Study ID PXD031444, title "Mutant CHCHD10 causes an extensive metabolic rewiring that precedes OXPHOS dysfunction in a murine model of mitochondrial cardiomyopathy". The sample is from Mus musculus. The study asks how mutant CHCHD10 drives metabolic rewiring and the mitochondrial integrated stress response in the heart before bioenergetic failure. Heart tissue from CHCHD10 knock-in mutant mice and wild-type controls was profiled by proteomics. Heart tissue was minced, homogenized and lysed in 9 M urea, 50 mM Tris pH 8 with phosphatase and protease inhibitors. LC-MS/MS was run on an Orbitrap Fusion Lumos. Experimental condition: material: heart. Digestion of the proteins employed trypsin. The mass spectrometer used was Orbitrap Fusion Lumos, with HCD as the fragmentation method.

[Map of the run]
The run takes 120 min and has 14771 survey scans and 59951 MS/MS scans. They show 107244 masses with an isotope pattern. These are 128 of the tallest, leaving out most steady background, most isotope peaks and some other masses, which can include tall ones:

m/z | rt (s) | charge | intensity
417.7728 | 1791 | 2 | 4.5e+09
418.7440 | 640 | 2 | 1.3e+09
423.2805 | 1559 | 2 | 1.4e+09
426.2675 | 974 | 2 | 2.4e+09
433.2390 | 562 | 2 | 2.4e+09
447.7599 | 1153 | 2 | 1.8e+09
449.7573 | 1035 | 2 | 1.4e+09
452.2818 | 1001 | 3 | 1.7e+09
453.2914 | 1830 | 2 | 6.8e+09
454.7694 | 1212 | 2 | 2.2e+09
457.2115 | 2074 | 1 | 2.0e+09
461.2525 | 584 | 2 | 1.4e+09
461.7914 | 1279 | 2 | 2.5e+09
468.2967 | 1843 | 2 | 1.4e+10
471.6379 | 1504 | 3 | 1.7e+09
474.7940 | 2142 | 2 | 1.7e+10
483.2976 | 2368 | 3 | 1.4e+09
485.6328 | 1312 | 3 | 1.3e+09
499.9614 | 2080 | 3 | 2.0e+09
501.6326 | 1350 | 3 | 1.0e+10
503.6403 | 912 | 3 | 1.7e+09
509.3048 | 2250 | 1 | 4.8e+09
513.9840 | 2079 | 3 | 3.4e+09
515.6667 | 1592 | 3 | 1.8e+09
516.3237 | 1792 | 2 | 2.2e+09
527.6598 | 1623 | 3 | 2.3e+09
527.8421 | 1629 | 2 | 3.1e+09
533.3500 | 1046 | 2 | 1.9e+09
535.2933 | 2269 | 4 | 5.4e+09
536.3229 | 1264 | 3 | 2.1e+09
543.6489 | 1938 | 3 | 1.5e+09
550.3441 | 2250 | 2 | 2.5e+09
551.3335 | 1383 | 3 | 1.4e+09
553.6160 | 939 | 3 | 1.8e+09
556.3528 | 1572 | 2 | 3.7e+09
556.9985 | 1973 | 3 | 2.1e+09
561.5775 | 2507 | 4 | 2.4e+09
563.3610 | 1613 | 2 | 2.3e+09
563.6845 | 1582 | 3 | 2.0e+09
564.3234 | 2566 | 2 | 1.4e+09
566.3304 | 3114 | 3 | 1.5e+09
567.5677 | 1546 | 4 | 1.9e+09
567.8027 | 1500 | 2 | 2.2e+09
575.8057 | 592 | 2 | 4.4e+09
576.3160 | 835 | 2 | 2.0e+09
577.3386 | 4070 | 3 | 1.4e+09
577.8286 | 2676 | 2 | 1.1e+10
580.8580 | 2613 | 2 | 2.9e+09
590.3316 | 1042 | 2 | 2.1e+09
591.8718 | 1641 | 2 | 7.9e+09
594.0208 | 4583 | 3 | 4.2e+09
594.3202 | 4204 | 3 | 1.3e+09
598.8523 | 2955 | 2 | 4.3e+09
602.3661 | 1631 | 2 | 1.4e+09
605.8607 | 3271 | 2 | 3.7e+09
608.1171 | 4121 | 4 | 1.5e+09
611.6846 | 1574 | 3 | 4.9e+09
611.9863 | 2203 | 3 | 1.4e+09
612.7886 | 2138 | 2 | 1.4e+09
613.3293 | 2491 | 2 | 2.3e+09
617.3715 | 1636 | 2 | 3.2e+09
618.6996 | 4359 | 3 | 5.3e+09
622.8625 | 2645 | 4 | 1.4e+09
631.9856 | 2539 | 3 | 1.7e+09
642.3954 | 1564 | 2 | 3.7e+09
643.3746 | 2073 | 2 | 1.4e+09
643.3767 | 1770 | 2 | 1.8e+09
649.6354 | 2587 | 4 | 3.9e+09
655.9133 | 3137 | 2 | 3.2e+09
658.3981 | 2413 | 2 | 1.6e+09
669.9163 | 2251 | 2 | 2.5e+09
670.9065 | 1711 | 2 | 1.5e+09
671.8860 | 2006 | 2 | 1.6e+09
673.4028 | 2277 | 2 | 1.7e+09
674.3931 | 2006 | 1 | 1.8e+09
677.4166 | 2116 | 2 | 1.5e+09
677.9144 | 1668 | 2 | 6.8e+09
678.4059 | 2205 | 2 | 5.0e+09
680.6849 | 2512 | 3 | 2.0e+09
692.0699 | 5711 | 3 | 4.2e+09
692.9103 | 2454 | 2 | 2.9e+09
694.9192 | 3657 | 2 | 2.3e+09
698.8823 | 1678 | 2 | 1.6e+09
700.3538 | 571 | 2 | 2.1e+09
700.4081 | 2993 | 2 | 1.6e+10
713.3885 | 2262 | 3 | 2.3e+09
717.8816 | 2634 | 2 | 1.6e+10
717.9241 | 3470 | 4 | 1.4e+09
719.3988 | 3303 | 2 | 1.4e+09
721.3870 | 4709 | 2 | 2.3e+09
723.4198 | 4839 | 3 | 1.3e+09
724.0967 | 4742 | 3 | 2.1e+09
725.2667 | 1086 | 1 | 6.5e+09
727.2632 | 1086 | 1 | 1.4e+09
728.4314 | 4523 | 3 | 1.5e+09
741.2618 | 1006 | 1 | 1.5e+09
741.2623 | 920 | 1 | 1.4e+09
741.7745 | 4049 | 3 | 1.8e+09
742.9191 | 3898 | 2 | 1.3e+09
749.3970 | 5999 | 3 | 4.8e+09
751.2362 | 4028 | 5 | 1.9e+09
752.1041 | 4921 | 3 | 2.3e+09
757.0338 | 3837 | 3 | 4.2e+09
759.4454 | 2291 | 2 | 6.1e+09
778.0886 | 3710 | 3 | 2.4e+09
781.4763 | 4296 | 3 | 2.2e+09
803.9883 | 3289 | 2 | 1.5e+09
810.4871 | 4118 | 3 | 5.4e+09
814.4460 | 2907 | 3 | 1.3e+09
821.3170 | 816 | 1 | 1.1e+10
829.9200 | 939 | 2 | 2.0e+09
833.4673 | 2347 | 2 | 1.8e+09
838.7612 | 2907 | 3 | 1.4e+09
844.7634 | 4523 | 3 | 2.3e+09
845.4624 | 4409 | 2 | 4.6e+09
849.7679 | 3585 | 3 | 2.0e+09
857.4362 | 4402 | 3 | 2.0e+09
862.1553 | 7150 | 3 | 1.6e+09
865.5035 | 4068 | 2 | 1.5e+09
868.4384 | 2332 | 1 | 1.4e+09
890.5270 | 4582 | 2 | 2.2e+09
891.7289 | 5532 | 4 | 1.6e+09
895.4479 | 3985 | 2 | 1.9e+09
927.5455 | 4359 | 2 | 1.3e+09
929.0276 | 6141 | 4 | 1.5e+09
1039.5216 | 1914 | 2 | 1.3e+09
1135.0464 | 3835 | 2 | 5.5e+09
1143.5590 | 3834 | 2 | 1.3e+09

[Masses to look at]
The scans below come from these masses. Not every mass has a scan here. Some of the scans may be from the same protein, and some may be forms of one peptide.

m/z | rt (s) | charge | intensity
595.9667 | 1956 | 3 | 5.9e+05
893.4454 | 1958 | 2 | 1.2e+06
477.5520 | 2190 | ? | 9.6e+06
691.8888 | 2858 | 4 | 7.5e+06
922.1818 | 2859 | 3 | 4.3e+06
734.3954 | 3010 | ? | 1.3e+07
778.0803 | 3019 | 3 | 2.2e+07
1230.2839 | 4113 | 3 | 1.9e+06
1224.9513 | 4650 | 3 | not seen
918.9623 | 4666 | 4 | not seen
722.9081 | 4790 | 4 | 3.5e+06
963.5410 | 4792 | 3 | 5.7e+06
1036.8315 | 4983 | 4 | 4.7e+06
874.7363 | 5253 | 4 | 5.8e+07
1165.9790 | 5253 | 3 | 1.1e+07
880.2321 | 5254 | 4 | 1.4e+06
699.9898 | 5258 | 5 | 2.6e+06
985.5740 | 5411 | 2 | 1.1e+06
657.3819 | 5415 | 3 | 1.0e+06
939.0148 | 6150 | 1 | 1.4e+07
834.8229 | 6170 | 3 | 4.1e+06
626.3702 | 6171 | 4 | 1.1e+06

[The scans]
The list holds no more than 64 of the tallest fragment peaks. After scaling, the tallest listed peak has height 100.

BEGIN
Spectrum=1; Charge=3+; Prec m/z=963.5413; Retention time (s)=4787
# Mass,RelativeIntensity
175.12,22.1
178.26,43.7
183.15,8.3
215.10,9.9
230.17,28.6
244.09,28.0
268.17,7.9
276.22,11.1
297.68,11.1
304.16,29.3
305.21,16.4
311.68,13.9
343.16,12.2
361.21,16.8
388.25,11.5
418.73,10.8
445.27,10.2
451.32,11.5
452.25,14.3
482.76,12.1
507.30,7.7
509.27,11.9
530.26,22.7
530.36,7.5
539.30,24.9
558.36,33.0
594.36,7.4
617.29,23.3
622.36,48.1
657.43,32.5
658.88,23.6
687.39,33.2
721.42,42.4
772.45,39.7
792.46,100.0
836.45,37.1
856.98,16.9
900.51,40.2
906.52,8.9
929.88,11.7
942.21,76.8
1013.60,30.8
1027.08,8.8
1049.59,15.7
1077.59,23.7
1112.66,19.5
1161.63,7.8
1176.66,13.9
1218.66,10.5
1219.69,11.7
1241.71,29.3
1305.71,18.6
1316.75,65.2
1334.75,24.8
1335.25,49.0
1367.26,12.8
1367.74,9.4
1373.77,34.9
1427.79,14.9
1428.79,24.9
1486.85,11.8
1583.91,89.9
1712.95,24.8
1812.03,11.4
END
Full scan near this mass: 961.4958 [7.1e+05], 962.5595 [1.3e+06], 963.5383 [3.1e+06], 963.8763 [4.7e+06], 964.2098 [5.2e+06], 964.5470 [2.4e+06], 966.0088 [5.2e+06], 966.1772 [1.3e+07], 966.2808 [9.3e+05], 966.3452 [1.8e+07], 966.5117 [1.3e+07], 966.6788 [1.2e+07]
Leading candidate: (tmtpro)-M(ox)GLVDQLVEPLGPGIK(tmtpro)SPEER
Confidence: high, 99%
Competing matches: none
Identified fragments: 175.12 y1 | 215.10 int VD | 244.09 int DQ | 268.17 int PLG | 304.16 y2 | 305.21 cleaved tag | 343.16 int VDQ | 445.27 b2-CH4SO | 452.25 b1 | 509.27 b2 | 530.26 y4 | 558.36 b3-CH4SO | 594.36 a3 | 617.29 y5 | 622.36 b3 | 657.43 b4-CH4SO | 658.88 y9^2 | 687.39 y10^2 | 721.42 b4 | 772.45 b5-CH4SO | 792.46 y12^2 | 836.45 b5 | 856.98 y13^2 | 900.51 b6-CH4SO | 906.52 y14^2 | 942.21 prec-CH4SO^3 | 1013.60 b7-CH4SO | 1027.08 y16^2 | 1049.59 y6 | 1077.59 b7 | 1112.66 b8-CH4SO | 1176.66 b8 | 1241.71 b9-CH4SO | 1305.71 b9 | 1316.75 y9 | 1373.77 y10 | 1486.85 y11 | 1583.91 y12 | 1712.95 y13 | 1812.03 y14

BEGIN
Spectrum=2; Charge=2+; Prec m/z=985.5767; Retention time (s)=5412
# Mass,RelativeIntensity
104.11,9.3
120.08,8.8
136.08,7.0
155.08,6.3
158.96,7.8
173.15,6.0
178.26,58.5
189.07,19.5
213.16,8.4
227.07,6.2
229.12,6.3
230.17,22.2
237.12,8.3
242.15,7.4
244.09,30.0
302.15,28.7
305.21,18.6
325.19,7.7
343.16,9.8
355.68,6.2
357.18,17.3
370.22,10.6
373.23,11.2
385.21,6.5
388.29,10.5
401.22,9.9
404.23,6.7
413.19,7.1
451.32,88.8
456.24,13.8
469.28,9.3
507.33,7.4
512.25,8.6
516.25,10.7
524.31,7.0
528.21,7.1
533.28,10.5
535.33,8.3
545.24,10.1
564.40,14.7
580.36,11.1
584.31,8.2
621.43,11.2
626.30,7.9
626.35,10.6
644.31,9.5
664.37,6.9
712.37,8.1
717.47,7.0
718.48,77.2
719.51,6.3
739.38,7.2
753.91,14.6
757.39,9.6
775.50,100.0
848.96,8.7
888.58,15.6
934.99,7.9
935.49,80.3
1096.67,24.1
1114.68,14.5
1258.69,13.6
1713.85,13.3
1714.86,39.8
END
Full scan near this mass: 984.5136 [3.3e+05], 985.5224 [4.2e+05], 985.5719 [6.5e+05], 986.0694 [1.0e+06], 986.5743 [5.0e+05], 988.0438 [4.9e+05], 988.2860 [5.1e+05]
Leading candidate: MGLVDQLVEPLGPGIK(tmtpro)
Confidence: fairly high, 90%
Competing matches: none
Identified fragments: 155.08 int GP | 189.07 b2 | 213.16 int LV | 229.12 int VE | 242.15 int QL | 244.09 int DQ | 302.15 b3 | 305.21 cleaved tag | 325.19 int LGPG | 343.16 int VDQ | 357.18 int DQL | 373.23 a4 | 385.21 int GLVD | 401.22 b4 | 451.32 y1 | 456.24 int LVDQ | 516.25 b5 | 535.33 int PLGPGI | 564.40 y2 | 621.43 y3 | 626.30 b6-H2O | 644.31 b6 | 718.48 y4 | 739.38 b7-H2O | 757.39 b7 | 775.50 y5 | 888.58 y6 | 1096.67 y8-H2O | 1114.68 y8

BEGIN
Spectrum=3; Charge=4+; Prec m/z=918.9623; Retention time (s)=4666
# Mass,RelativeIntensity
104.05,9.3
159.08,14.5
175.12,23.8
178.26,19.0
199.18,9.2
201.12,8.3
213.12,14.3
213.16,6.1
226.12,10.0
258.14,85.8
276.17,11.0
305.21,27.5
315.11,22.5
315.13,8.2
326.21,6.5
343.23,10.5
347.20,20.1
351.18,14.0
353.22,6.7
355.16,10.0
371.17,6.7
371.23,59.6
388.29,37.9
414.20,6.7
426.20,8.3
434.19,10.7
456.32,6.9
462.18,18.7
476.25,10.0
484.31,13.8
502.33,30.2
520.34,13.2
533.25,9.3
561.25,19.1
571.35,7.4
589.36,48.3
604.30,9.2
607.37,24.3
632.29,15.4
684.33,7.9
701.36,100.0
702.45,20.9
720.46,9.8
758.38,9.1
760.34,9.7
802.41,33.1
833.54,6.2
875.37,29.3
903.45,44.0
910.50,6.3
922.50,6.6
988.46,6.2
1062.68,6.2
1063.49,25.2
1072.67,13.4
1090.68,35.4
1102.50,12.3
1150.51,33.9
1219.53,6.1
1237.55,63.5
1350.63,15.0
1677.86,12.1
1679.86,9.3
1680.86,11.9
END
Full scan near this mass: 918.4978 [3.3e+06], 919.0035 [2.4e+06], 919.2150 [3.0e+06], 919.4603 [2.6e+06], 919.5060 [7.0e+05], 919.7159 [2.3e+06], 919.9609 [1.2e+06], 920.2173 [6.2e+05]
Leading candidate: SAVLISSK(tmtpro)PGC(cam)FVAGADINMLSSC(cam)TTPQEATR
Confidence: high, 99%
Competing matches: none
Identified fragments: 104.05 imm M | 159.08 b2 | 175.12 y1 | 201.12 int IS | 213.16 int VL | 226.12 int PQ | 258.14 b3 | 276.17 y2 | 305.21 cleaved tag | 315.11 int PGC(cam) | 315.13 int AGAD | 343.23 a4 | 347.20 y3 | 351.18 y6^2 | 353.22 b4-H2O | 355.16 int PQE | 371.23 b4 | 414.20 int ADIN | 426.20 int PQEA | 456.32 a5 | 462.18 int PGC(cam)F | 476.25 y4 | 484.31 b5 | 502.33 int SK(tmtpro)-H2O | 520.34 int SK(tmtpro) | 561.25 int PGC(cam)FV | 571.35 b6 | 589.36 int SSK(tmtpro)-H2O | 604.30 y5 | 607.37 int SSK(tmtpro) | 632.29 int PGC(cam)FVA | 684.33 y6-NH3 | 701.36 y6 | 720.46 int ISSK(tmtpro) | 802.41 y7 | 903.45 y8 | 1062.68 a8 | 1063.49 y9 | 1072.67 b8-H2O | 1090.68 b8 | 1150.51 y10 | 1219.53 y11-H2O | 1237.55 y11 | 1350.63 y12

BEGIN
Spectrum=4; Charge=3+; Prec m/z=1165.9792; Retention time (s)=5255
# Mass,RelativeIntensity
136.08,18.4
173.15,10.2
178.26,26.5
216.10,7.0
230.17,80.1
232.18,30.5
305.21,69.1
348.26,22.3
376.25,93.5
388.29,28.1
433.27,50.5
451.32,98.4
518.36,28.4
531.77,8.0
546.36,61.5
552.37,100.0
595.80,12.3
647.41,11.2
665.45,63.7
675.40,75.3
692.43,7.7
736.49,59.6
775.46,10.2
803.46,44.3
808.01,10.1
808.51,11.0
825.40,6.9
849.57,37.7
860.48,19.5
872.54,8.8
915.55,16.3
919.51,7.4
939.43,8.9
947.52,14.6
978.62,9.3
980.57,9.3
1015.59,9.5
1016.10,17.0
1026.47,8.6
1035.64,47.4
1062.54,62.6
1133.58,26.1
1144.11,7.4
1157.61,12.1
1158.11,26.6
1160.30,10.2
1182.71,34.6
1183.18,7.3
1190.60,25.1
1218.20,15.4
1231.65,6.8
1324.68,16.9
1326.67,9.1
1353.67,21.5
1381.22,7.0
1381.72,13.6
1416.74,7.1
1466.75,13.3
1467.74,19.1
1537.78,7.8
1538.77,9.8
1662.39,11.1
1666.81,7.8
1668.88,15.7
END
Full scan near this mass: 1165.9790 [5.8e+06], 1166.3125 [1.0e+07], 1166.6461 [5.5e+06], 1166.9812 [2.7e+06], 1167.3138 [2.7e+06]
Leading candidate: (tmtpro)-AGLEQGSDAGYLAESQK(tmtpro)FGELALTK(tmtpro)
Confidence: high, 99%
Competing matches: none
Identified fragments: 136.08 imm Y | 216.10 int SQ | 305.21 cleaved tag | 348.26 a1 | 376.25 b1 | 433.27 b2 | 451.32 y1 | 518.36 a3 | 546.36 b3 | 552.37 y2 | 647.41 a4 | 665.45 y3 | 675.40 b4 | 736.49 y4 | 775.46 a5 | 803.46 b5 | 808.01 y9^2 | 808.51 y9^2 iso1 | 849.57 y5 | 860.48 b6 | 915.55 y11^2 | 947.52 b7 | 978.62 y6 | 1015.59 y13^2 | 1016.10 y13^2 iso1 | 1035.64 y7 | 1062.54 b8 | 1133.58 b9 | 1157.61 b17^2 | 1158.11 b17^2 iso1 | 1160.30 prec-NH3^3 | 1182.71 y8 | 1190.60 b10 | 1353.67 b11 | 1466.75 b12 | 1467.74 b12 iso1 | 1537.78 b13 | 1538.77 b13 iso1

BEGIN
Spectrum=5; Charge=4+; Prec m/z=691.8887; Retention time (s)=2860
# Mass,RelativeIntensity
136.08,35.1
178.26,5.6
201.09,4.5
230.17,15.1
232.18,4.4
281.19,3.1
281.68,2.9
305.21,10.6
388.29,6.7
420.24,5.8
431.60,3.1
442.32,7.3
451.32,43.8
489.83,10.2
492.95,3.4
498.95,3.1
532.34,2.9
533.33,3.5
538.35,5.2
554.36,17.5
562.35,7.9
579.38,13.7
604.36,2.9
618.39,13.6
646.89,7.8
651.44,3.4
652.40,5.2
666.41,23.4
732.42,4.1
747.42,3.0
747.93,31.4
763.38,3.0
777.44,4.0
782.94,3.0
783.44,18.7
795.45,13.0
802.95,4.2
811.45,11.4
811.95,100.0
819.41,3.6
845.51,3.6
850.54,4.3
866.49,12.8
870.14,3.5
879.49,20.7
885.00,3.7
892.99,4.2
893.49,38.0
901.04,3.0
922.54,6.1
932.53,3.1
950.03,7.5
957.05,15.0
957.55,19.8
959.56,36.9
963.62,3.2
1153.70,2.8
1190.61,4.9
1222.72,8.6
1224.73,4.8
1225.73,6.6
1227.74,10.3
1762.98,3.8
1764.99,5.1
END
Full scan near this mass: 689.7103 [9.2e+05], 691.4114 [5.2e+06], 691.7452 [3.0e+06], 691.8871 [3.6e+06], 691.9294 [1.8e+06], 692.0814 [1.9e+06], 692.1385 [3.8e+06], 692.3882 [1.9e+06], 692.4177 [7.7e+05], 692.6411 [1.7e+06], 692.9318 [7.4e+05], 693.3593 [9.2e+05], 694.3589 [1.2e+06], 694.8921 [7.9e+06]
Leading candidate: (tmtpro)-K(tmtpro)AGLEQGSDAGYLAESQK(tmtpro)
Confidence: high, 99%
Competing matches: none
Identified fragments: 136.08 imm Y | 201.09 int AE | 281.68 y2-NH3^2 | 305.21 cleaved tag | 451.32 y1 | 489.83 b4^2 | 554.36 b5^2 | 562.35 y2-NH3 | 579.38 y2 | 618.39 b6^2 | 646.89 b7^2 | 666.41 y3 | 747.93 b9^2 | 777.44 y4-H2O | 783.44 b10^2 | 795.45 y4 | 802.95 b11-H2O^2 | 811.95 b11^2 | 866.49 y5 | 893.49 b12^2 | 950.03 b13^2

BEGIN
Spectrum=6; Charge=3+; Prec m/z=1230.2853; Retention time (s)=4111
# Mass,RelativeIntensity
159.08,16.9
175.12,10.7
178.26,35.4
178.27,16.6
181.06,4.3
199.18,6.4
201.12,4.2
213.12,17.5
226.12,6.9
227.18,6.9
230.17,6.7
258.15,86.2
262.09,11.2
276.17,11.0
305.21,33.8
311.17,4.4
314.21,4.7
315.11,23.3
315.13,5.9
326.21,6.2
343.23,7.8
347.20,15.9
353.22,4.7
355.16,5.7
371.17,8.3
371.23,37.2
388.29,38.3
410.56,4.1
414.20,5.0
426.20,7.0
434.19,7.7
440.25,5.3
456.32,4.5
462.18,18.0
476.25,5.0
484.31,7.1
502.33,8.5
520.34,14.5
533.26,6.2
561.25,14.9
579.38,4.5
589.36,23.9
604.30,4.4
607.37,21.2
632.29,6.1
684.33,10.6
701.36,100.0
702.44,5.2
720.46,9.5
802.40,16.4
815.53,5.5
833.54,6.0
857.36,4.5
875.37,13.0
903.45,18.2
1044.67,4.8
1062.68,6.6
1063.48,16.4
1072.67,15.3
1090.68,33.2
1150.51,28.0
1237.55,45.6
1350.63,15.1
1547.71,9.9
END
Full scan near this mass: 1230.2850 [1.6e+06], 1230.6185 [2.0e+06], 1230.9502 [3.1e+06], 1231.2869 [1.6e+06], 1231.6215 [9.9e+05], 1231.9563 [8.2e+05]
Compared with scan 3, this peptide measures about 16.01 Da heavier. Shared peaks include scan 3's y5, y6, y7, y8, y9, y10, y11 and y12.
Leading candidate: SAVLISSK(tmtpro)P(ox)GC(cam)FVAGADINMLSSC(cam)TTPQEATR
Confidence: low, 50%
Competing matches: SAVLISSK(tmtpro)PGC(cam)FVAGADINM(ox)LSSC(cam)TTPQEATR - low, 45%
Identified fragments (first sequence): 159.08 b2 | 175.12 y1 | 199.18 int LI-CO | 201.12 int IS | 226.12 int PQ | 227.18 int LI | 258.15 b3 | 262.09 int C(cam)T | 276.17 y2 | 305.21 cleaved tag | 314.21 int LIS | 315.13 int AGAD | 343.23 a4 | 347.20 y3 | 353.22 b4-H2O | 355.16 int PQE | 371.23 b4 | 414.20 int ADIN | 426.20 int PQEA | 456.32 a5 | 476.25 y4 | 484.31 b5 | 502.33 int SK(tmtpro)-H2O | 520.34 int SK(tmtpro) | 589.36 int SSK(tmtpro)-H2O | 604.30 y5 | 607.37 int SSK(tmtpro) | 684.33 y6-NH3 | 701.36 y6 | 720.46 int ISSK(tmtpro) | 802.40 y7 | 903.45 y8 | 1062.68 a8 | 1063.48 y9 | 1072.67 b8-H2O | 1090.68 b8 | 1150.51 y10 | 1237.55 y11 | 1350.63 y12

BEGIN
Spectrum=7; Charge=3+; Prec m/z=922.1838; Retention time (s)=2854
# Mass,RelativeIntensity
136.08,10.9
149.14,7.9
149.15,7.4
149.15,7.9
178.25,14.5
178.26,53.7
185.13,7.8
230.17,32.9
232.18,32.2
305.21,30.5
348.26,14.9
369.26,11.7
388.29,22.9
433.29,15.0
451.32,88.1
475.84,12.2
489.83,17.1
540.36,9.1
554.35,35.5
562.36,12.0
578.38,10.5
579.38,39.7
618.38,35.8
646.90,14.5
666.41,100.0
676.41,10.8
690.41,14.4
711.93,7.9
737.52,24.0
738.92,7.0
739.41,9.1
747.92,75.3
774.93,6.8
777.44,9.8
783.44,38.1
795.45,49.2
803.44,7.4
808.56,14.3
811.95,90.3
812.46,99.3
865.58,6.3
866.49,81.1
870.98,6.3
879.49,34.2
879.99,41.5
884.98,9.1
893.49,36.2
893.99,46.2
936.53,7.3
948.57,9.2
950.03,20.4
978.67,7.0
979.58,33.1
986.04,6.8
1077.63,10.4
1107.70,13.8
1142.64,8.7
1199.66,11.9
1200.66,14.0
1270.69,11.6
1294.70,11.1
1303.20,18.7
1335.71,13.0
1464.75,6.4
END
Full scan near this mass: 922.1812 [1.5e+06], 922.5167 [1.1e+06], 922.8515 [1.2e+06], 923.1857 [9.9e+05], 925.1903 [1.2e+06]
The same neutral mass as scan 5, in a different charge state and at about the same time. The peaks in common include scan 5's b11^2, b12^2, b13^2, y1, y2, y3, y4 and y5.
Leading candidate: (tmtpro)-K(tmtpro)AGLEQGSDAGYLAESQK(tmtpro)
Confidence: high, 99%
Competing matches: none
Identified fragments: 136.08 imm Y | 185.13 int LA | 305.21 cleaved tag | 369.26 b1^2 | 433.29 b3^2 | 451.32 y1 | 489.83 b4^2 | 554.35 b5^2 | 562.36 y2-NH3 | 579.38 y2 | 618.38 b6^2 | 646.90 b7^2 | 666.41 y3 | 690.41 b8^2 | 737.52 b1 | 738.92 b9-H2O^2 | 739.41 b9-NH3^2 | 747.92 b9^2 | 774.93 b10-NH3^2 | 777.44 y4-H2O | 783.44 b10^2 | 795.45 y4 | 803.44 b11-NH3^2 | 808.56 b2 | 811.95 b11^2 | 812.46 b11^2 iso1 | 865.58 b3 | 866.49 y5 | 884.98 b12-NH3^2 | 893.49 b12^2 | 893.99 b12^2 iso1 | 950.03 b13^2 | 978.67 b4 | 979.58 y6 | 1107.70 b5 | 1142.64 y7 | 1199.66 y8 | 1200.66 y8 iso1 | 1270.69 y9

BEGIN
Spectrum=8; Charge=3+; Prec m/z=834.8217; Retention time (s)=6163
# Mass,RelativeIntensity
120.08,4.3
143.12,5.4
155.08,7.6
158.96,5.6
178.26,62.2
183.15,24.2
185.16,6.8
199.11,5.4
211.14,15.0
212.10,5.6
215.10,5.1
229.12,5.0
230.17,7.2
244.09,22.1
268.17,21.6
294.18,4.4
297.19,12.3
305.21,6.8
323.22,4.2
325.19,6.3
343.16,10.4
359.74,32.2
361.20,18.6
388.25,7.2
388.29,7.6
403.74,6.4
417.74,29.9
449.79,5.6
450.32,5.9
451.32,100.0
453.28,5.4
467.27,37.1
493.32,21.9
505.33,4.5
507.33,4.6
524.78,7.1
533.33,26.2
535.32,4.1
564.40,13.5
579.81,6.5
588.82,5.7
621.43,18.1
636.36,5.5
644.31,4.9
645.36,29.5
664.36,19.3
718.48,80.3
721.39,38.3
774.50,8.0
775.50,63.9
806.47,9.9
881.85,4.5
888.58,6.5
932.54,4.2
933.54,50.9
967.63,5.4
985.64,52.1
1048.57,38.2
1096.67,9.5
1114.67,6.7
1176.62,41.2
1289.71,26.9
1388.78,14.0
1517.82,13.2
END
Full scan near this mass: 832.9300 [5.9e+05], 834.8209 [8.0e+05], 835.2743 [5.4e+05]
Relative to scan 2, the neutral mass is about 532.30 Da heavier. Recurring here: scan 2's y1, y2, y3, y4, y5, y6 and y8. Moved by the same mass: scan 2's b2 to 721.39 (b3 here), b4 to 933.54 (b5 here), b5 to 1048.57 (b6 here), b6 to 1176.62 (b7 here), b7 to 1289.71 (b8 here).
Leading candidate: (tmtpro)-K(succ)MGLVDQLVEPLGPGIK(tmtpro)
Confidence: fairly high, 90%
Competing matches: none
Identified fragments: 155.08 int GP | 183.15 int PL-CO | 211.14 int PL | 212.10 int GPG | 215.10 int VD | 229.12 int VE | 244.09 int DQ | 268.17 int PLG | 305.21 cleaved tag | 325.19 int LGPG | 343.16 int VDQ | 359.74 y4^2 | 361.20 b3^2 | 388.25 y5^2 | 417.74 b4^2 | 451.32 y1 | 467.27 b5^2 | 493.32 y7^2 | 505.33 a1 | 524.78 b6^2 | 533.33 b1 | 564.40 y2 | 579.81 b7-H2O^2 | 588.82 b7^2 | 621.43 y3 | 636.36 b8-H2O^2 | 645.36 b8^2 | 664.36 b2 | 718.48 y4 | 721.39 b3 | 775.50 y5 | 888.58 y6 | 933.54 b5 | 985.64 y7 | 1048.57 b6 | 1096.67 y8-H2O | 1114.67 y8 | 1176.62 b7 | 1289.71 b8 | 1388.78 b9 | 1517.82 b10

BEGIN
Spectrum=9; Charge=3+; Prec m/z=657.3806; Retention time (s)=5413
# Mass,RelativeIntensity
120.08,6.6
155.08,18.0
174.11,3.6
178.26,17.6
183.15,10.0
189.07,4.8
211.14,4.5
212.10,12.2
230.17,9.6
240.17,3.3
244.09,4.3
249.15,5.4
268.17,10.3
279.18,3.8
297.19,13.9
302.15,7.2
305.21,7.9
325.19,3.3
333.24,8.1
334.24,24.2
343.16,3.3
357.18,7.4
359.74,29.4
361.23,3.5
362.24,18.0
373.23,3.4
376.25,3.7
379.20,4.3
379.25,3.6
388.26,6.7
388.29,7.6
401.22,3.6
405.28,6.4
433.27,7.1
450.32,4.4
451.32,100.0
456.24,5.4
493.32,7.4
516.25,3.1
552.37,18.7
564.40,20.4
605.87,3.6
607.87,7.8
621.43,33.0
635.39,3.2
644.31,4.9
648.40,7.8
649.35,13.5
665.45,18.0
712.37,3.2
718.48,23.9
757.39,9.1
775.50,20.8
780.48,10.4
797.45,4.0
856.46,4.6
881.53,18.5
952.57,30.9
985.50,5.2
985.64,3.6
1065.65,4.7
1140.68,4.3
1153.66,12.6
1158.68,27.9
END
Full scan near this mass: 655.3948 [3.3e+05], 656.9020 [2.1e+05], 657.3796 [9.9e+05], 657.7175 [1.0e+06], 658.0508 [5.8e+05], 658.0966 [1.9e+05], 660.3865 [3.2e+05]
The same neutral mass as scan 2, in a different charge state and at about the same time. Recurring here: scan 2's b5, b6, b7, y1, y2, y3, y4 and y5.
Leading candidate: MGLVDQLVEPLGPGIK(tmtpro)
Confidence: high, 99%
Competing matches: none
Identified fragments: 189.07 b2 | 212.10 int GPG | 268.17 int PLG | 302.15 b3 | 305.21 cleaved tag | 325.19 int LGPG | 343.16 int VDQ | 357.18 int DQL | 359.74 y4^2 | 373.23 a4 | 388.26 y5^2 | 401.22 b4 | 451.32 y1 | 456.24 int LVDQ | 493.32 y7^2 | 516.25 b5 | 564.40 y2 | 621.43 y3 | 644.31 b6 | 718.48 y4 | 757.39 b7 | 775.50 y5 | 856.46 b8 | 985.50 b9 | 985.64 y7

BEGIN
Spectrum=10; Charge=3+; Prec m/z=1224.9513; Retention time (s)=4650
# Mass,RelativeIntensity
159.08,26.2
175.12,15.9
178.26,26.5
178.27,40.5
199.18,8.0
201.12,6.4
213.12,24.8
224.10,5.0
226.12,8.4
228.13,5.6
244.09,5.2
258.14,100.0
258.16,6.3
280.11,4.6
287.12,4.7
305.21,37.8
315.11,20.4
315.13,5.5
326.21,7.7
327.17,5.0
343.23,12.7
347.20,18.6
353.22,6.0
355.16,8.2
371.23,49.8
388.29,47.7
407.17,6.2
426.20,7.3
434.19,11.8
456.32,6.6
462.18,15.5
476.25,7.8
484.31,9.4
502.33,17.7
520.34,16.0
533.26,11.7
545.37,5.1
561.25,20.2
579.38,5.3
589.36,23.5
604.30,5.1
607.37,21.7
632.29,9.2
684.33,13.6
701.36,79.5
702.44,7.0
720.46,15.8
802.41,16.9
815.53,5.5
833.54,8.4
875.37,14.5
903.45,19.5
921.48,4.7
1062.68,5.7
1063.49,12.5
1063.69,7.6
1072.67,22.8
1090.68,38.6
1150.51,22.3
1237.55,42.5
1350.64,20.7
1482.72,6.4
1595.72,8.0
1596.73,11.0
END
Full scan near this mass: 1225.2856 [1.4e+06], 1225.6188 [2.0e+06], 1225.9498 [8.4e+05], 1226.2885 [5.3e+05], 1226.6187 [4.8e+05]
The same neutral mass as scan 3, in a different charge state and at about the same time. Shared peaks include scan 3's y4, y6, y7, y8, y9, y10, y11 and y12.
Leading candidate: SAVLISSK(tmtpro)PGC(cam)FVAGADINMLSSC(cam)TTPQEATR
Confidence: high, 99%
Competing matches: none
Identified fragments: 159.08 b2 | 175.12 y1 | 201.12 int IS | 226.12 int PQ | 228.13 int IN | 244.09 int GAD | 258.14 b3 | 305.21 cleaved tag | 315.11 int PGC(cam) | 315.13 int AGAD | 327.17 int TPQ | 343.23 a4 | 347.20 y3 | 353.22 b4-H2O | 355.16 int PQE | 371.23 b4 | 407.17 int C(cam)FV | 426.20 int PQEA | 456.32 a5 | 462.18 int PGC(cam)F | 476.25 y4 | 484.31 b5 | 502.33 int SK(tmtpro)-H2O | 520.34 int SK(tmtpro) | 561.25 int PGC(cam)FV | 589.36 int SSK(tmtpro)-H2O | 607.37 int SSK(tmtpro) | 632.29 int PGC(cam)FVA | 684.33 y6-NH3 | 701.36 y6 | 720.46 int ISSK(tmtpro) | 802.41 y7 | 903.45 y8 | 1062.68 a8 | 1063.49 y9 | 1063.69 a8 iso1 | 1072.67 b8-H2O | 1090.68 b8 | 1150.51 y10 | 1237.55 y11 | 1350.64 y12 | 1595.72 y14 | 1596.73 y14 iso1

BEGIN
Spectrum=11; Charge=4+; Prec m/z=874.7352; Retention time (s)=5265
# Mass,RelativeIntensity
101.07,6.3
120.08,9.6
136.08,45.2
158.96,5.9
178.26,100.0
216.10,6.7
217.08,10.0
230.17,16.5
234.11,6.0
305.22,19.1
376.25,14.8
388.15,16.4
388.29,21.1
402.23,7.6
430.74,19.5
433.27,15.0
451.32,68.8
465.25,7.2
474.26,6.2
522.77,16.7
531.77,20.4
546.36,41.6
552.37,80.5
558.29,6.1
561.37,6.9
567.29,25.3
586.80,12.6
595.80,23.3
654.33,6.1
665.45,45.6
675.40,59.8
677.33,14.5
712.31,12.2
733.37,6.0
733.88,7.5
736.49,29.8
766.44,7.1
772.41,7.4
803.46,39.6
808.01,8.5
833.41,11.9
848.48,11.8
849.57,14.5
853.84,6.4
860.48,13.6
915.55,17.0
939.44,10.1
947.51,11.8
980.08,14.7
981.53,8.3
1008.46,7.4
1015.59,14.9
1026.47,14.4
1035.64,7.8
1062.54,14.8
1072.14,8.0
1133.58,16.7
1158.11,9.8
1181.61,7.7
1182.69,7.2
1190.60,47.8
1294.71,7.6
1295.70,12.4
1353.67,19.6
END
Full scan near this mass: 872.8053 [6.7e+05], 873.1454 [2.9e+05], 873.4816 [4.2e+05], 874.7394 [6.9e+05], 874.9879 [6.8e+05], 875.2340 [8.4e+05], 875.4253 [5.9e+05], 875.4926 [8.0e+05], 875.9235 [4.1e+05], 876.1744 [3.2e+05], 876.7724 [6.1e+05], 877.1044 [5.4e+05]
The same neutral mass as scan 4, at another charge and at about the same time. Shared peaks include that scan's y2, y3, y4, y5, y7, y9^2, y11^2 and y13^2.
Leading candidate: (tmtpro)-AGLEQGSDAGYLAESQK(tmtpro)FGELALTK(tmtpro)
Confidence: high, 99%
Competing matches: none
Identified fragments: 101.07 imm Q | 120.08 imm F | 136.08 imm Y | 216.10 int SQ | 217.08 int ES | 305.22 cleaved tag | 376.25 b1 | 388.15 int QGSD | 433.27 b2 | 451.32 y1 | 546.36 b3 | 552.37 y2 | 561.37 int QK(tmtpro) | 665.45 y3 | 675.40 b4 | 736.49 y4 | 766.44 int K(tmtpro)FGE | 803.46 b5 | 808.01 y9^2 | 849.57 y5 | 860.48 b6 | 915.55 y11^2 | 947.51 b7 | 980.08 y12^2 | 1015.59 y13^2 | 1035.64 y7 | 1062.54 b8 | 1072.14 y14^2 | 1133.58 b9 | 1190.60 b10 | 1353.67 b11

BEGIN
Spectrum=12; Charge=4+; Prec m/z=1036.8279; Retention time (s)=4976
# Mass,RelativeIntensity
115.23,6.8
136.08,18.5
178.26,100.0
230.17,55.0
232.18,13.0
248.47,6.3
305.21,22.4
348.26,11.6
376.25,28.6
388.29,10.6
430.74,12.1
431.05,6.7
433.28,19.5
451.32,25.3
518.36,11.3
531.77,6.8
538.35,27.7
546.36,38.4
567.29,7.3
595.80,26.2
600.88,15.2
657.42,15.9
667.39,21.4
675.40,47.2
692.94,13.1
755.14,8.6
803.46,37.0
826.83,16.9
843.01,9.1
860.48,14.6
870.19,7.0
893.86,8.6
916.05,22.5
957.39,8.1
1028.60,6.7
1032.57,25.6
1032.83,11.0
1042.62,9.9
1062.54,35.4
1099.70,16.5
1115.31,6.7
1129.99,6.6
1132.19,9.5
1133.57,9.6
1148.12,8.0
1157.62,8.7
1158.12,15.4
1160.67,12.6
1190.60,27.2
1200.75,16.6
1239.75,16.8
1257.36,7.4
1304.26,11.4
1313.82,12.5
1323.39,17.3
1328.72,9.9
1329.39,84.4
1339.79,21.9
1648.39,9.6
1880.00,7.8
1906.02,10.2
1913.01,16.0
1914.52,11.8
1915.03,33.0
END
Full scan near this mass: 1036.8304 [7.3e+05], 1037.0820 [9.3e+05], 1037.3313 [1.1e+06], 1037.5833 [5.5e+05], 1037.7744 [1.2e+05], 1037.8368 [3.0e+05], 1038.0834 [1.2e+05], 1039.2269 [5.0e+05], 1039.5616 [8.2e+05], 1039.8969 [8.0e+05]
Compared with scan 4, the neutral mass is about 648.37 Da heavier. The peaks in common include that scan's b4, b5, b6, b8, b9, b10, b17^2 and y1. Moved by the same mass, divided by the ion's charge: scan 4's y2 to 1200.75 (y5 here), y3 to 1313.82 (y6 here), y9^2 to 1132.19 (y12^2 here), y11^2 to 1239.75 (y14^2 here), y13^2 to 1339.79 (y16^2 here).
Leading candidate: (tmtpro)-AGLEQGSDAGYLAESQK(tmtpro)FGELALTK(tmtpro)ESK(tmtpro)
Confidence: high, 99%
Competing matches: none
Identified fragments: 136.08 imm Y | 305.21 cleaved tag | 348.26 a1 | 376.25 b1 | 433.28 b2 | 451.32 y1 | 518.36 a3 | 538.35 y2 | 546.36 b3 | 600.88 y5^2 | 657.42 y6^2 | 667.39 y3 | 675.40 b4 | 692.94 y7^2 | 755.14 y12^3 | 803.46 b5 | 826.83 y14^3 | 860.48 b6 | 916.05 y11^2 | 1032.57 prec-NH3^4 | 1032.83 prec-NH3^4 iso1 | 1062.54 b8 | 1099.70 y4 | 1132.19 y12^2 | 1133.57 b9 | 1157.62 b17^2 | 1158.12 b17^2 iso1 | 1190.60 b10 | 1200.75 y5 | 1239.75 y14^2 | 1304.26 y15^2 | 1313.82 y6 | 1339.79 y16^2

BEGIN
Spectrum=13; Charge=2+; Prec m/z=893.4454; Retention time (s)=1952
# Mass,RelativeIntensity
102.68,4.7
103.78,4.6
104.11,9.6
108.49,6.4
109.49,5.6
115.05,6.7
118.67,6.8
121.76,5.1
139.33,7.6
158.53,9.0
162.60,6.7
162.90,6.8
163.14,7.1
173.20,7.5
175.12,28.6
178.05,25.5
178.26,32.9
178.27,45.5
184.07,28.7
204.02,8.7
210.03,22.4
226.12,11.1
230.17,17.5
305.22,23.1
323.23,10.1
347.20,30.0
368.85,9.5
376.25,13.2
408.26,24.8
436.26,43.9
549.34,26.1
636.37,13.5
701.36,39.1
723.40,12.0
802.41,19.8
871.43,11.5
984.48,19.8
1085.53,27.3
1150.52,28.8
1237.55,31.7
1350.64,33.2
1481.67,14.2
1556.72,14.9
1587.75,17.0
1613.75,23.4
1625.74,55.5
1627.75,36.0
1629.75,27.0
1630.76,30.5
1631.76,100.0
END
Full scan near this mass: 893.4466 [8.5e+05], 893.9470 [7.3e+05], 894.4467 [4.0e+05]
Compared with scan 3, the neutral mass is about 1886.94 Da lighter. Recurring here: scan 3's y1, y3, y6, y7, y10, y11 and y12.
Leading candidate: (tmtpro)-MLSSC(cam)TTPQEATR
Confidence: high, 99%
Competing matches: none
Identified fragments: 175.12 y1 | 305.22 cleaved tag | 347.20 y3 | 408.26 a1 | 436.26 b1 | 549.34 b2 | 636.37 b3 | 701.36 y6 | 723.40 b4 | 802.41 y7 | 984.48 b6 | 1085.53 b7 | 1150.52 y10 | 1237.55 y11 | 1350.64 y12

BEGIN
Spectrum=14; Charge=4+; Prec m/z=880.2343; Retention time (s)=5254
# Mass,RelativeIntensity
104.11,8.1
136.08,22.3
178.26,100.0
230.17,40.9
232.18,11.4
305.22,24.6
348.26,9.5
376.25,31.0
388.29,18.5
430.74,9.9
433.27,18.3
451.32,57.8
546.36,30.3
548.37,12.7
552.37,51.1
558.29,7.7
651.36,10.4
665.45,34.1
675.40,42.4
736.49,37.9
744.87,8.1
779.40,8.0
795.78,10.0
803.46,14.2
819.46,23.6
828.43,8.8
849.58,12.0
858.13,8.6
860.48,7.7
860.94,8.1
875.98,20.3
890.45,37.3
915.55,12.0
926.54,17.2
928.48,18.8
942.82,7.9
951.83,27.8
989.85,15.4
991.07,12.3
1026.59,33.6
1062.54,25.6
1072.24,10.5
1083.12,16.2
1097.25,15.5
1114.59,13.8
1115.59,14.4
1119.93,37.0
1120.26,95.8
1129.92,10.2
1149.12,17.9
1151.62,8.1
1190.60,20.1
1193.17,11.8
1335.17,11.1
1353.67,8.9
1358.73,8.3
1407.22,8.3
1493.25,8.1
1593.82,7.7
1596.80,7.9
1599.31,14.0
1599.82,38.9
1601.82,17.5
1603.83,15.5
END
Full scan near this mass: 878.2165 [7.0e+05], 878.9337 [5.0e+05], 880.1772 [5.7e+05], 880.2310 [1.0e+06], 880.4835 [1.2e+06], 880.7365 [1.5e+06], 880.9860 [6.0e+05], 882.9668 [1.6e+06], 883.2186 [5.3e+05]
Relative to scan 4, the neutral mass is about 21.99 Da heavier. Recurring here: scan 4's b8, b10, b11, y1, y2, y3, y4 and y5. Shifted by that mass, divided by the ion's charge: that scan's y11^2 to 926.54, y13^2 to 1026.59.
Leading candidate: (tmtpro)-AGLEQGSDAGYLAESQK(tmtpro)FGELALTK(tmtpro) with a sodium ion in place of a proton (+21.982 Da) (unlocalised)
Confidence: fairly high, 90%
Competing matches: none
Identified fragments: 136.08 imm Y | 305.22 cleaved tag | 348.26 a1 | 376.25 b1 | 433.27 b2 | 451.32 y1 | 546.36 b3 | 552.37 y2 | 665.45 y3 | 675.40 b4 | 736.49 y4 | 795.78 y16^3 | 803.46 b5 | 819.46 y17^3 | 849.58 y5 | 860.48 b6 | 875.98 prec-NH3^4 | 926.54 y11^2 | 991.07 y12^2 | 1026.59 y13^2 | 1062.54 b8 | 1083.12 y14^2 | 1190.60 b10 | 1193.17 y16^2 | 1335.17 b20^2 | 1353.67 b11

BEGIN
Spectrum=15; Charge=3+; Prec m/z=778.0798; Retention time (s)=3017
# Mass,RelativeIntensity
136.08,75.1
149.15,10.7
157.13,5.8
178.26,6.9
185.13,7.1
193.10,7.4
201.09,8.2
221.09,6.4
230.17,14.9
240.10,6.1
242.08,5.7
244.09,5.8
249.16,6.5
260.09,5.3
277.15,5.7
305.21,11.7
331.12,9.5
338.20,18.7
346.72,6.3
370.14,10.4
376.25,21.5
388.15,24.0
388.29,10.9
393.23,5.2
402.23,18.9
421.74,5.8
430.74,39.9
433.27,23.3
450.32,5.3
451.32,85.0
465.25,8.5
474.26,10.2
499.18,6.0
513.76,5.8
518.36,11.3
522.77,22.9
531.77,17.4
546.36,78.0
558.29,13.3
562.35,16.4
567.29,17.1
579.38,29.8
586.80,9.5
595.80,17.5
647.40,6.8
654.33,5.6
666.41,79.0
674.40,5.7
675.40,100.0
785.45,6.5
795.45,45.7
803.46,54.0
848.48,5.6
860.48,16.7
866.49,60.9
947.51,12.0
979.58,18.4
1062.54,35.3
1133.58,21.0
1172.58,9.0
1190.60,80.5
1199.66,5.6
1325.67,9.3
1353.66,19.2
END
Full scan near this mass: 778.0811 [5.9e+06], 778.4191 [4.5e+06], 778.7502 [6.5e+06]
Against scan 5, the neutral mass is about 432.31 Da lighter. Shared peaks include that scan's y1, y2, y3, y4 and y5.
Leading candidate: (tmtpro)-AGLEQGSDAGYLAESQK(tmtpro)
Confidence: high, 99%
Competing matches: none
Identified fragments: 136.08 imm Y | 157.13 int LA-CO | 185.13 int LA | 193.10 int GY-CO | 201.09 int AE | 221.09 int GY | 242.08 int GSD-H2O | 244.09 int DAG | 249.16 int YL-CO | 260.09 int GSD | 277.15 int YL | 305.21 cleaved tag | 331.12 int GSDA | 376.25 b1 | 388.15 int QGSD | 433.27 b2 | 451.32 y1 | 518.36 a3 | 546.36 b3 | 562.35 y2-NH3 | 579.38 y2 | 647.40 a4 | 666.41 y3 | 675.40 b4 | 785.45 b5-H2O | 795.45 y4 | 803.46 b5 | 848.48 y5-H2O | 860.48 b6 | 866.49 y5 | 947.51 b7 | 979.58 y6 | 1062.54 b8 | 1133.58 b9 | 1172.58 b10-H2O | 1190.60 b10 | 1199.66 y8 | 1325.67 a11 | 1353.66 b11

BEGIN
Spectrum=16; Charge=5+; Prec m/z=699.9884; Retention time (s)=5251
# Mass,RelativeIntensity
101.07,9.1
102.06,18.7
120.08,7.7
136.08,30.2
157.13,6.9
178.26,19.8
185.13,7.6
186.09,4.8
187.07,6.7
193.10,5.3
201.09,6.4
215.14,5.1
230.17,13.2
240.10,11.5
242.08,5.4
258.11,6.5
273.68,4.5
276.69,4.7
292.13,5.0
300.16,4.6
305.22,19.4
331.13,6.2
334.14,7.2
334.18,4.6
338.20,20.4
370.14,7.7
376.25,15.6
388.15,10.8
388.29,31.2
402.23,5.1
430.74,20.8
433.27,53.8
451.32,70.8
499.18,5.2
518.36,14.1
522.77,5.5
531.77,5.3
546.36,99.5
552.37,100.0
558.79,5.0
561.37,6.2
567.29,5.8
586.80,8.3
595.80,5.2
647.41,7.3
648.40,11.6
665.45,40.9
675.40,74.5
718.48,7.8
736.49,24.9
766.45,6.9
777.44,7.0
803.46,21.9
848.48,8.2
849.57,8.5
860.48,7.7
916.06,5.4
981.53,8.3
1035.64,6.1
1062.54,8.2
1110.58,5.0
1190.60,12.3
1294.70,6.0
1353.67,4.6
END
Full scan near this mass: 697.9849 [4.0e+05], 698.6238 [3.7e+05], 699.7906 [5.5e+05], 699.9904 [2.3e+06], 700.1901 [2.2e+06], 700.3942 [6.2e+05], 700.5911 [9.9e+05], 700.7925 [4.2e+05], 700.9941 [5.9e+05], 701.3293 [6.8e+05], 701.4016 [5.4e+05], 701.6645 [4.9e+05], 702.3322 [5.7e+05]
Same neutral mass as scan 11, in a different charge state and at about the same time. The peaks in common include scan 11's b10, b11, y1, y2, y3, y4, y5 and y7.
Leading candidate: (tmtpro)-AGLEQGSDAGYLAESQK(tmtpro)FGELALTK(tmtpro)
Confidence: high, 99%
Competing matches: none
Identified fragments: 101.07 imm Q | 102.06 imm E | 120.08 imm F | 136.08 imm Y | 157.13 int LA-CO | 185.13 int LA | 186.09 int QG | 187.07 int DA | 201.09 int AE | 215.14 int LT | 240.10 int EQ-H2O | 258.11 int EQ | 276.69 y2^2 | 292.13 int AGY | 300.16 int GLE | 305.22 cleaved tag | 331.13 int GSDA | 334.14 int FGE | 334.18 int GYL | 376.25 b1 | 388.15 int QGSD | 433.27 b2 | 451.32 y1 | 518.36 a3 | 546.36 b3 | 552.37 y2 | 561.37 int QK(tmtpro) | 647.41 a4 | 648.40 int SQK(tmtpro) | 665.45 y3 | 675.40 b4 | 718.48 y4-H2O | 736.49 y4 | 766.45 int K(tmtpro)FGE | 777.44 int ESQK(tmtpro) | 803.46 b5 | 849.57 y5 | 860.48 b6 | 1035.64 y7 | 1062.54 b8 | 1190.60 b10 | 1353.67 b11

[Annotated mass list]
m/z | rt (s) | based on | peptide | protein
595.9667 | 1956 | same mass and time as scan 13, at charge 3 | (tmtpro)-MLSSC(cam)TTPQEATR | Hadha
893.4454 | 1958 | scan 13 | (tmtpro)-MLSSC(cam)TTPQEATR | Hadha
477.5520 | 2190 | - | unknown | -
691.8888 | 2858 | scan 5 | (tmtpro)-K(tmtpro)AGLEQGSDAGYLAESQK(tmtpro) | Hadha
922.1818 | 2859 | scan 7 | (tmtpro)-K(tmtpro)AGLEQGSDAGYLAESQK(tmtpro) | Hadha
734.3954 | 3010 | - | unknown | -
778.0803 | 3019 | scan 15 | (tmtpro)-AGLEQGSDAGYLAESQK(tmtpro) | Hadha
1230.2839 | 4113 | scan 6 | SAVLISSK(tmtpro)P(ox)GC(cam)FVAGADINMLSSC(cam)TTPQEATR (site uncertain) | Hadha
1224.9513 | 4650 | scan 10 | SAVLISSK(tmtpro)PGC(cam)FVAGADINMLSSC(cam)TTPQEATR | Hadha
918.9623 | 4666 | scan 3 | SAVLISSK(tmtpro)PGC(cam)FVAGADINMLSSC(cam)TTPQEATR | Hadha
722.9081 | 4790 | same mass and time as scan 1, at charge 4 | (tmtpro)-M(ox)GLVDQLVEPLGPGIK(tmtpro)SPEER | Hadha
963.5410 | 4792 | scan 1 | (tmtpro)-M(ox)GLVDQLVEPLGPGIK(tmtpro)SPEER | Hadha
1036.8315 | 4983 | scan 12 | (tmtpro)-AGLEQGSDAGYLAESQK(tmtpro)FGELALTK(tmtpro)ESK(tmtpro) | Hadha
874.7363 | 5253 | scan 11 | (tmtpro)-AGLEQGSDAGYLAESQK(tmtpro)FGELALTK(tmtpro) | Hadha
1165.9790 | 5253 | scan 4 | (tmtpro)-AGLEQGSDAGYLAESQK(tmtpro)FGELALTK(tmtpro) | Hadha
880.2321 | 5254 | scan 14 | (tmtpro)-AGLEQGSDAGYLAESQK(tmtpro)FGELALTK(tmtpro) with a sodium ion in place of a proton (+21.982 Da); the site is not settled | Hadha
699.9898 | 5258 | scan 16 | (tmtpro)-AGLEQGSDAGYLAESQK(tmtpro)FGELALTK(tmtpro) | Hadha
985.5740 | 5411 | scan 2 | MGLVDQLVEPLGPGIK(tmtpro) | Hadha
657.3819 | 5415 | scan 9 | MGLVDQLVEPLGPGIK(tmtpro) | Hadha
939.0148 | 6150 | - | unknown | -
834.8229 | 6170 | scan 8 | (tmtpro)-K(succ)MGLVDQLVEPLGPGIK(tmtpro) | Hadha
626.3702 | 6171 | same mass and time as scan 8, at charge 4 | (tmtpro)-K(succ)MGLVDQLVEPLGPGIK(tmtpro) | Hadha

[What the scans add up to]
- Scans 1, 2, 3, 4, 5, 6, 7, 8, 9, 10, 11, 12, 13, 14, 15 and 16: 9 peptides of Trifunctional enzyme subunit alpha, mitochondrial (Hadha, Q8BMS1). These scans cover residues 87-118, 214-235 and 309-337 of its 763 residues.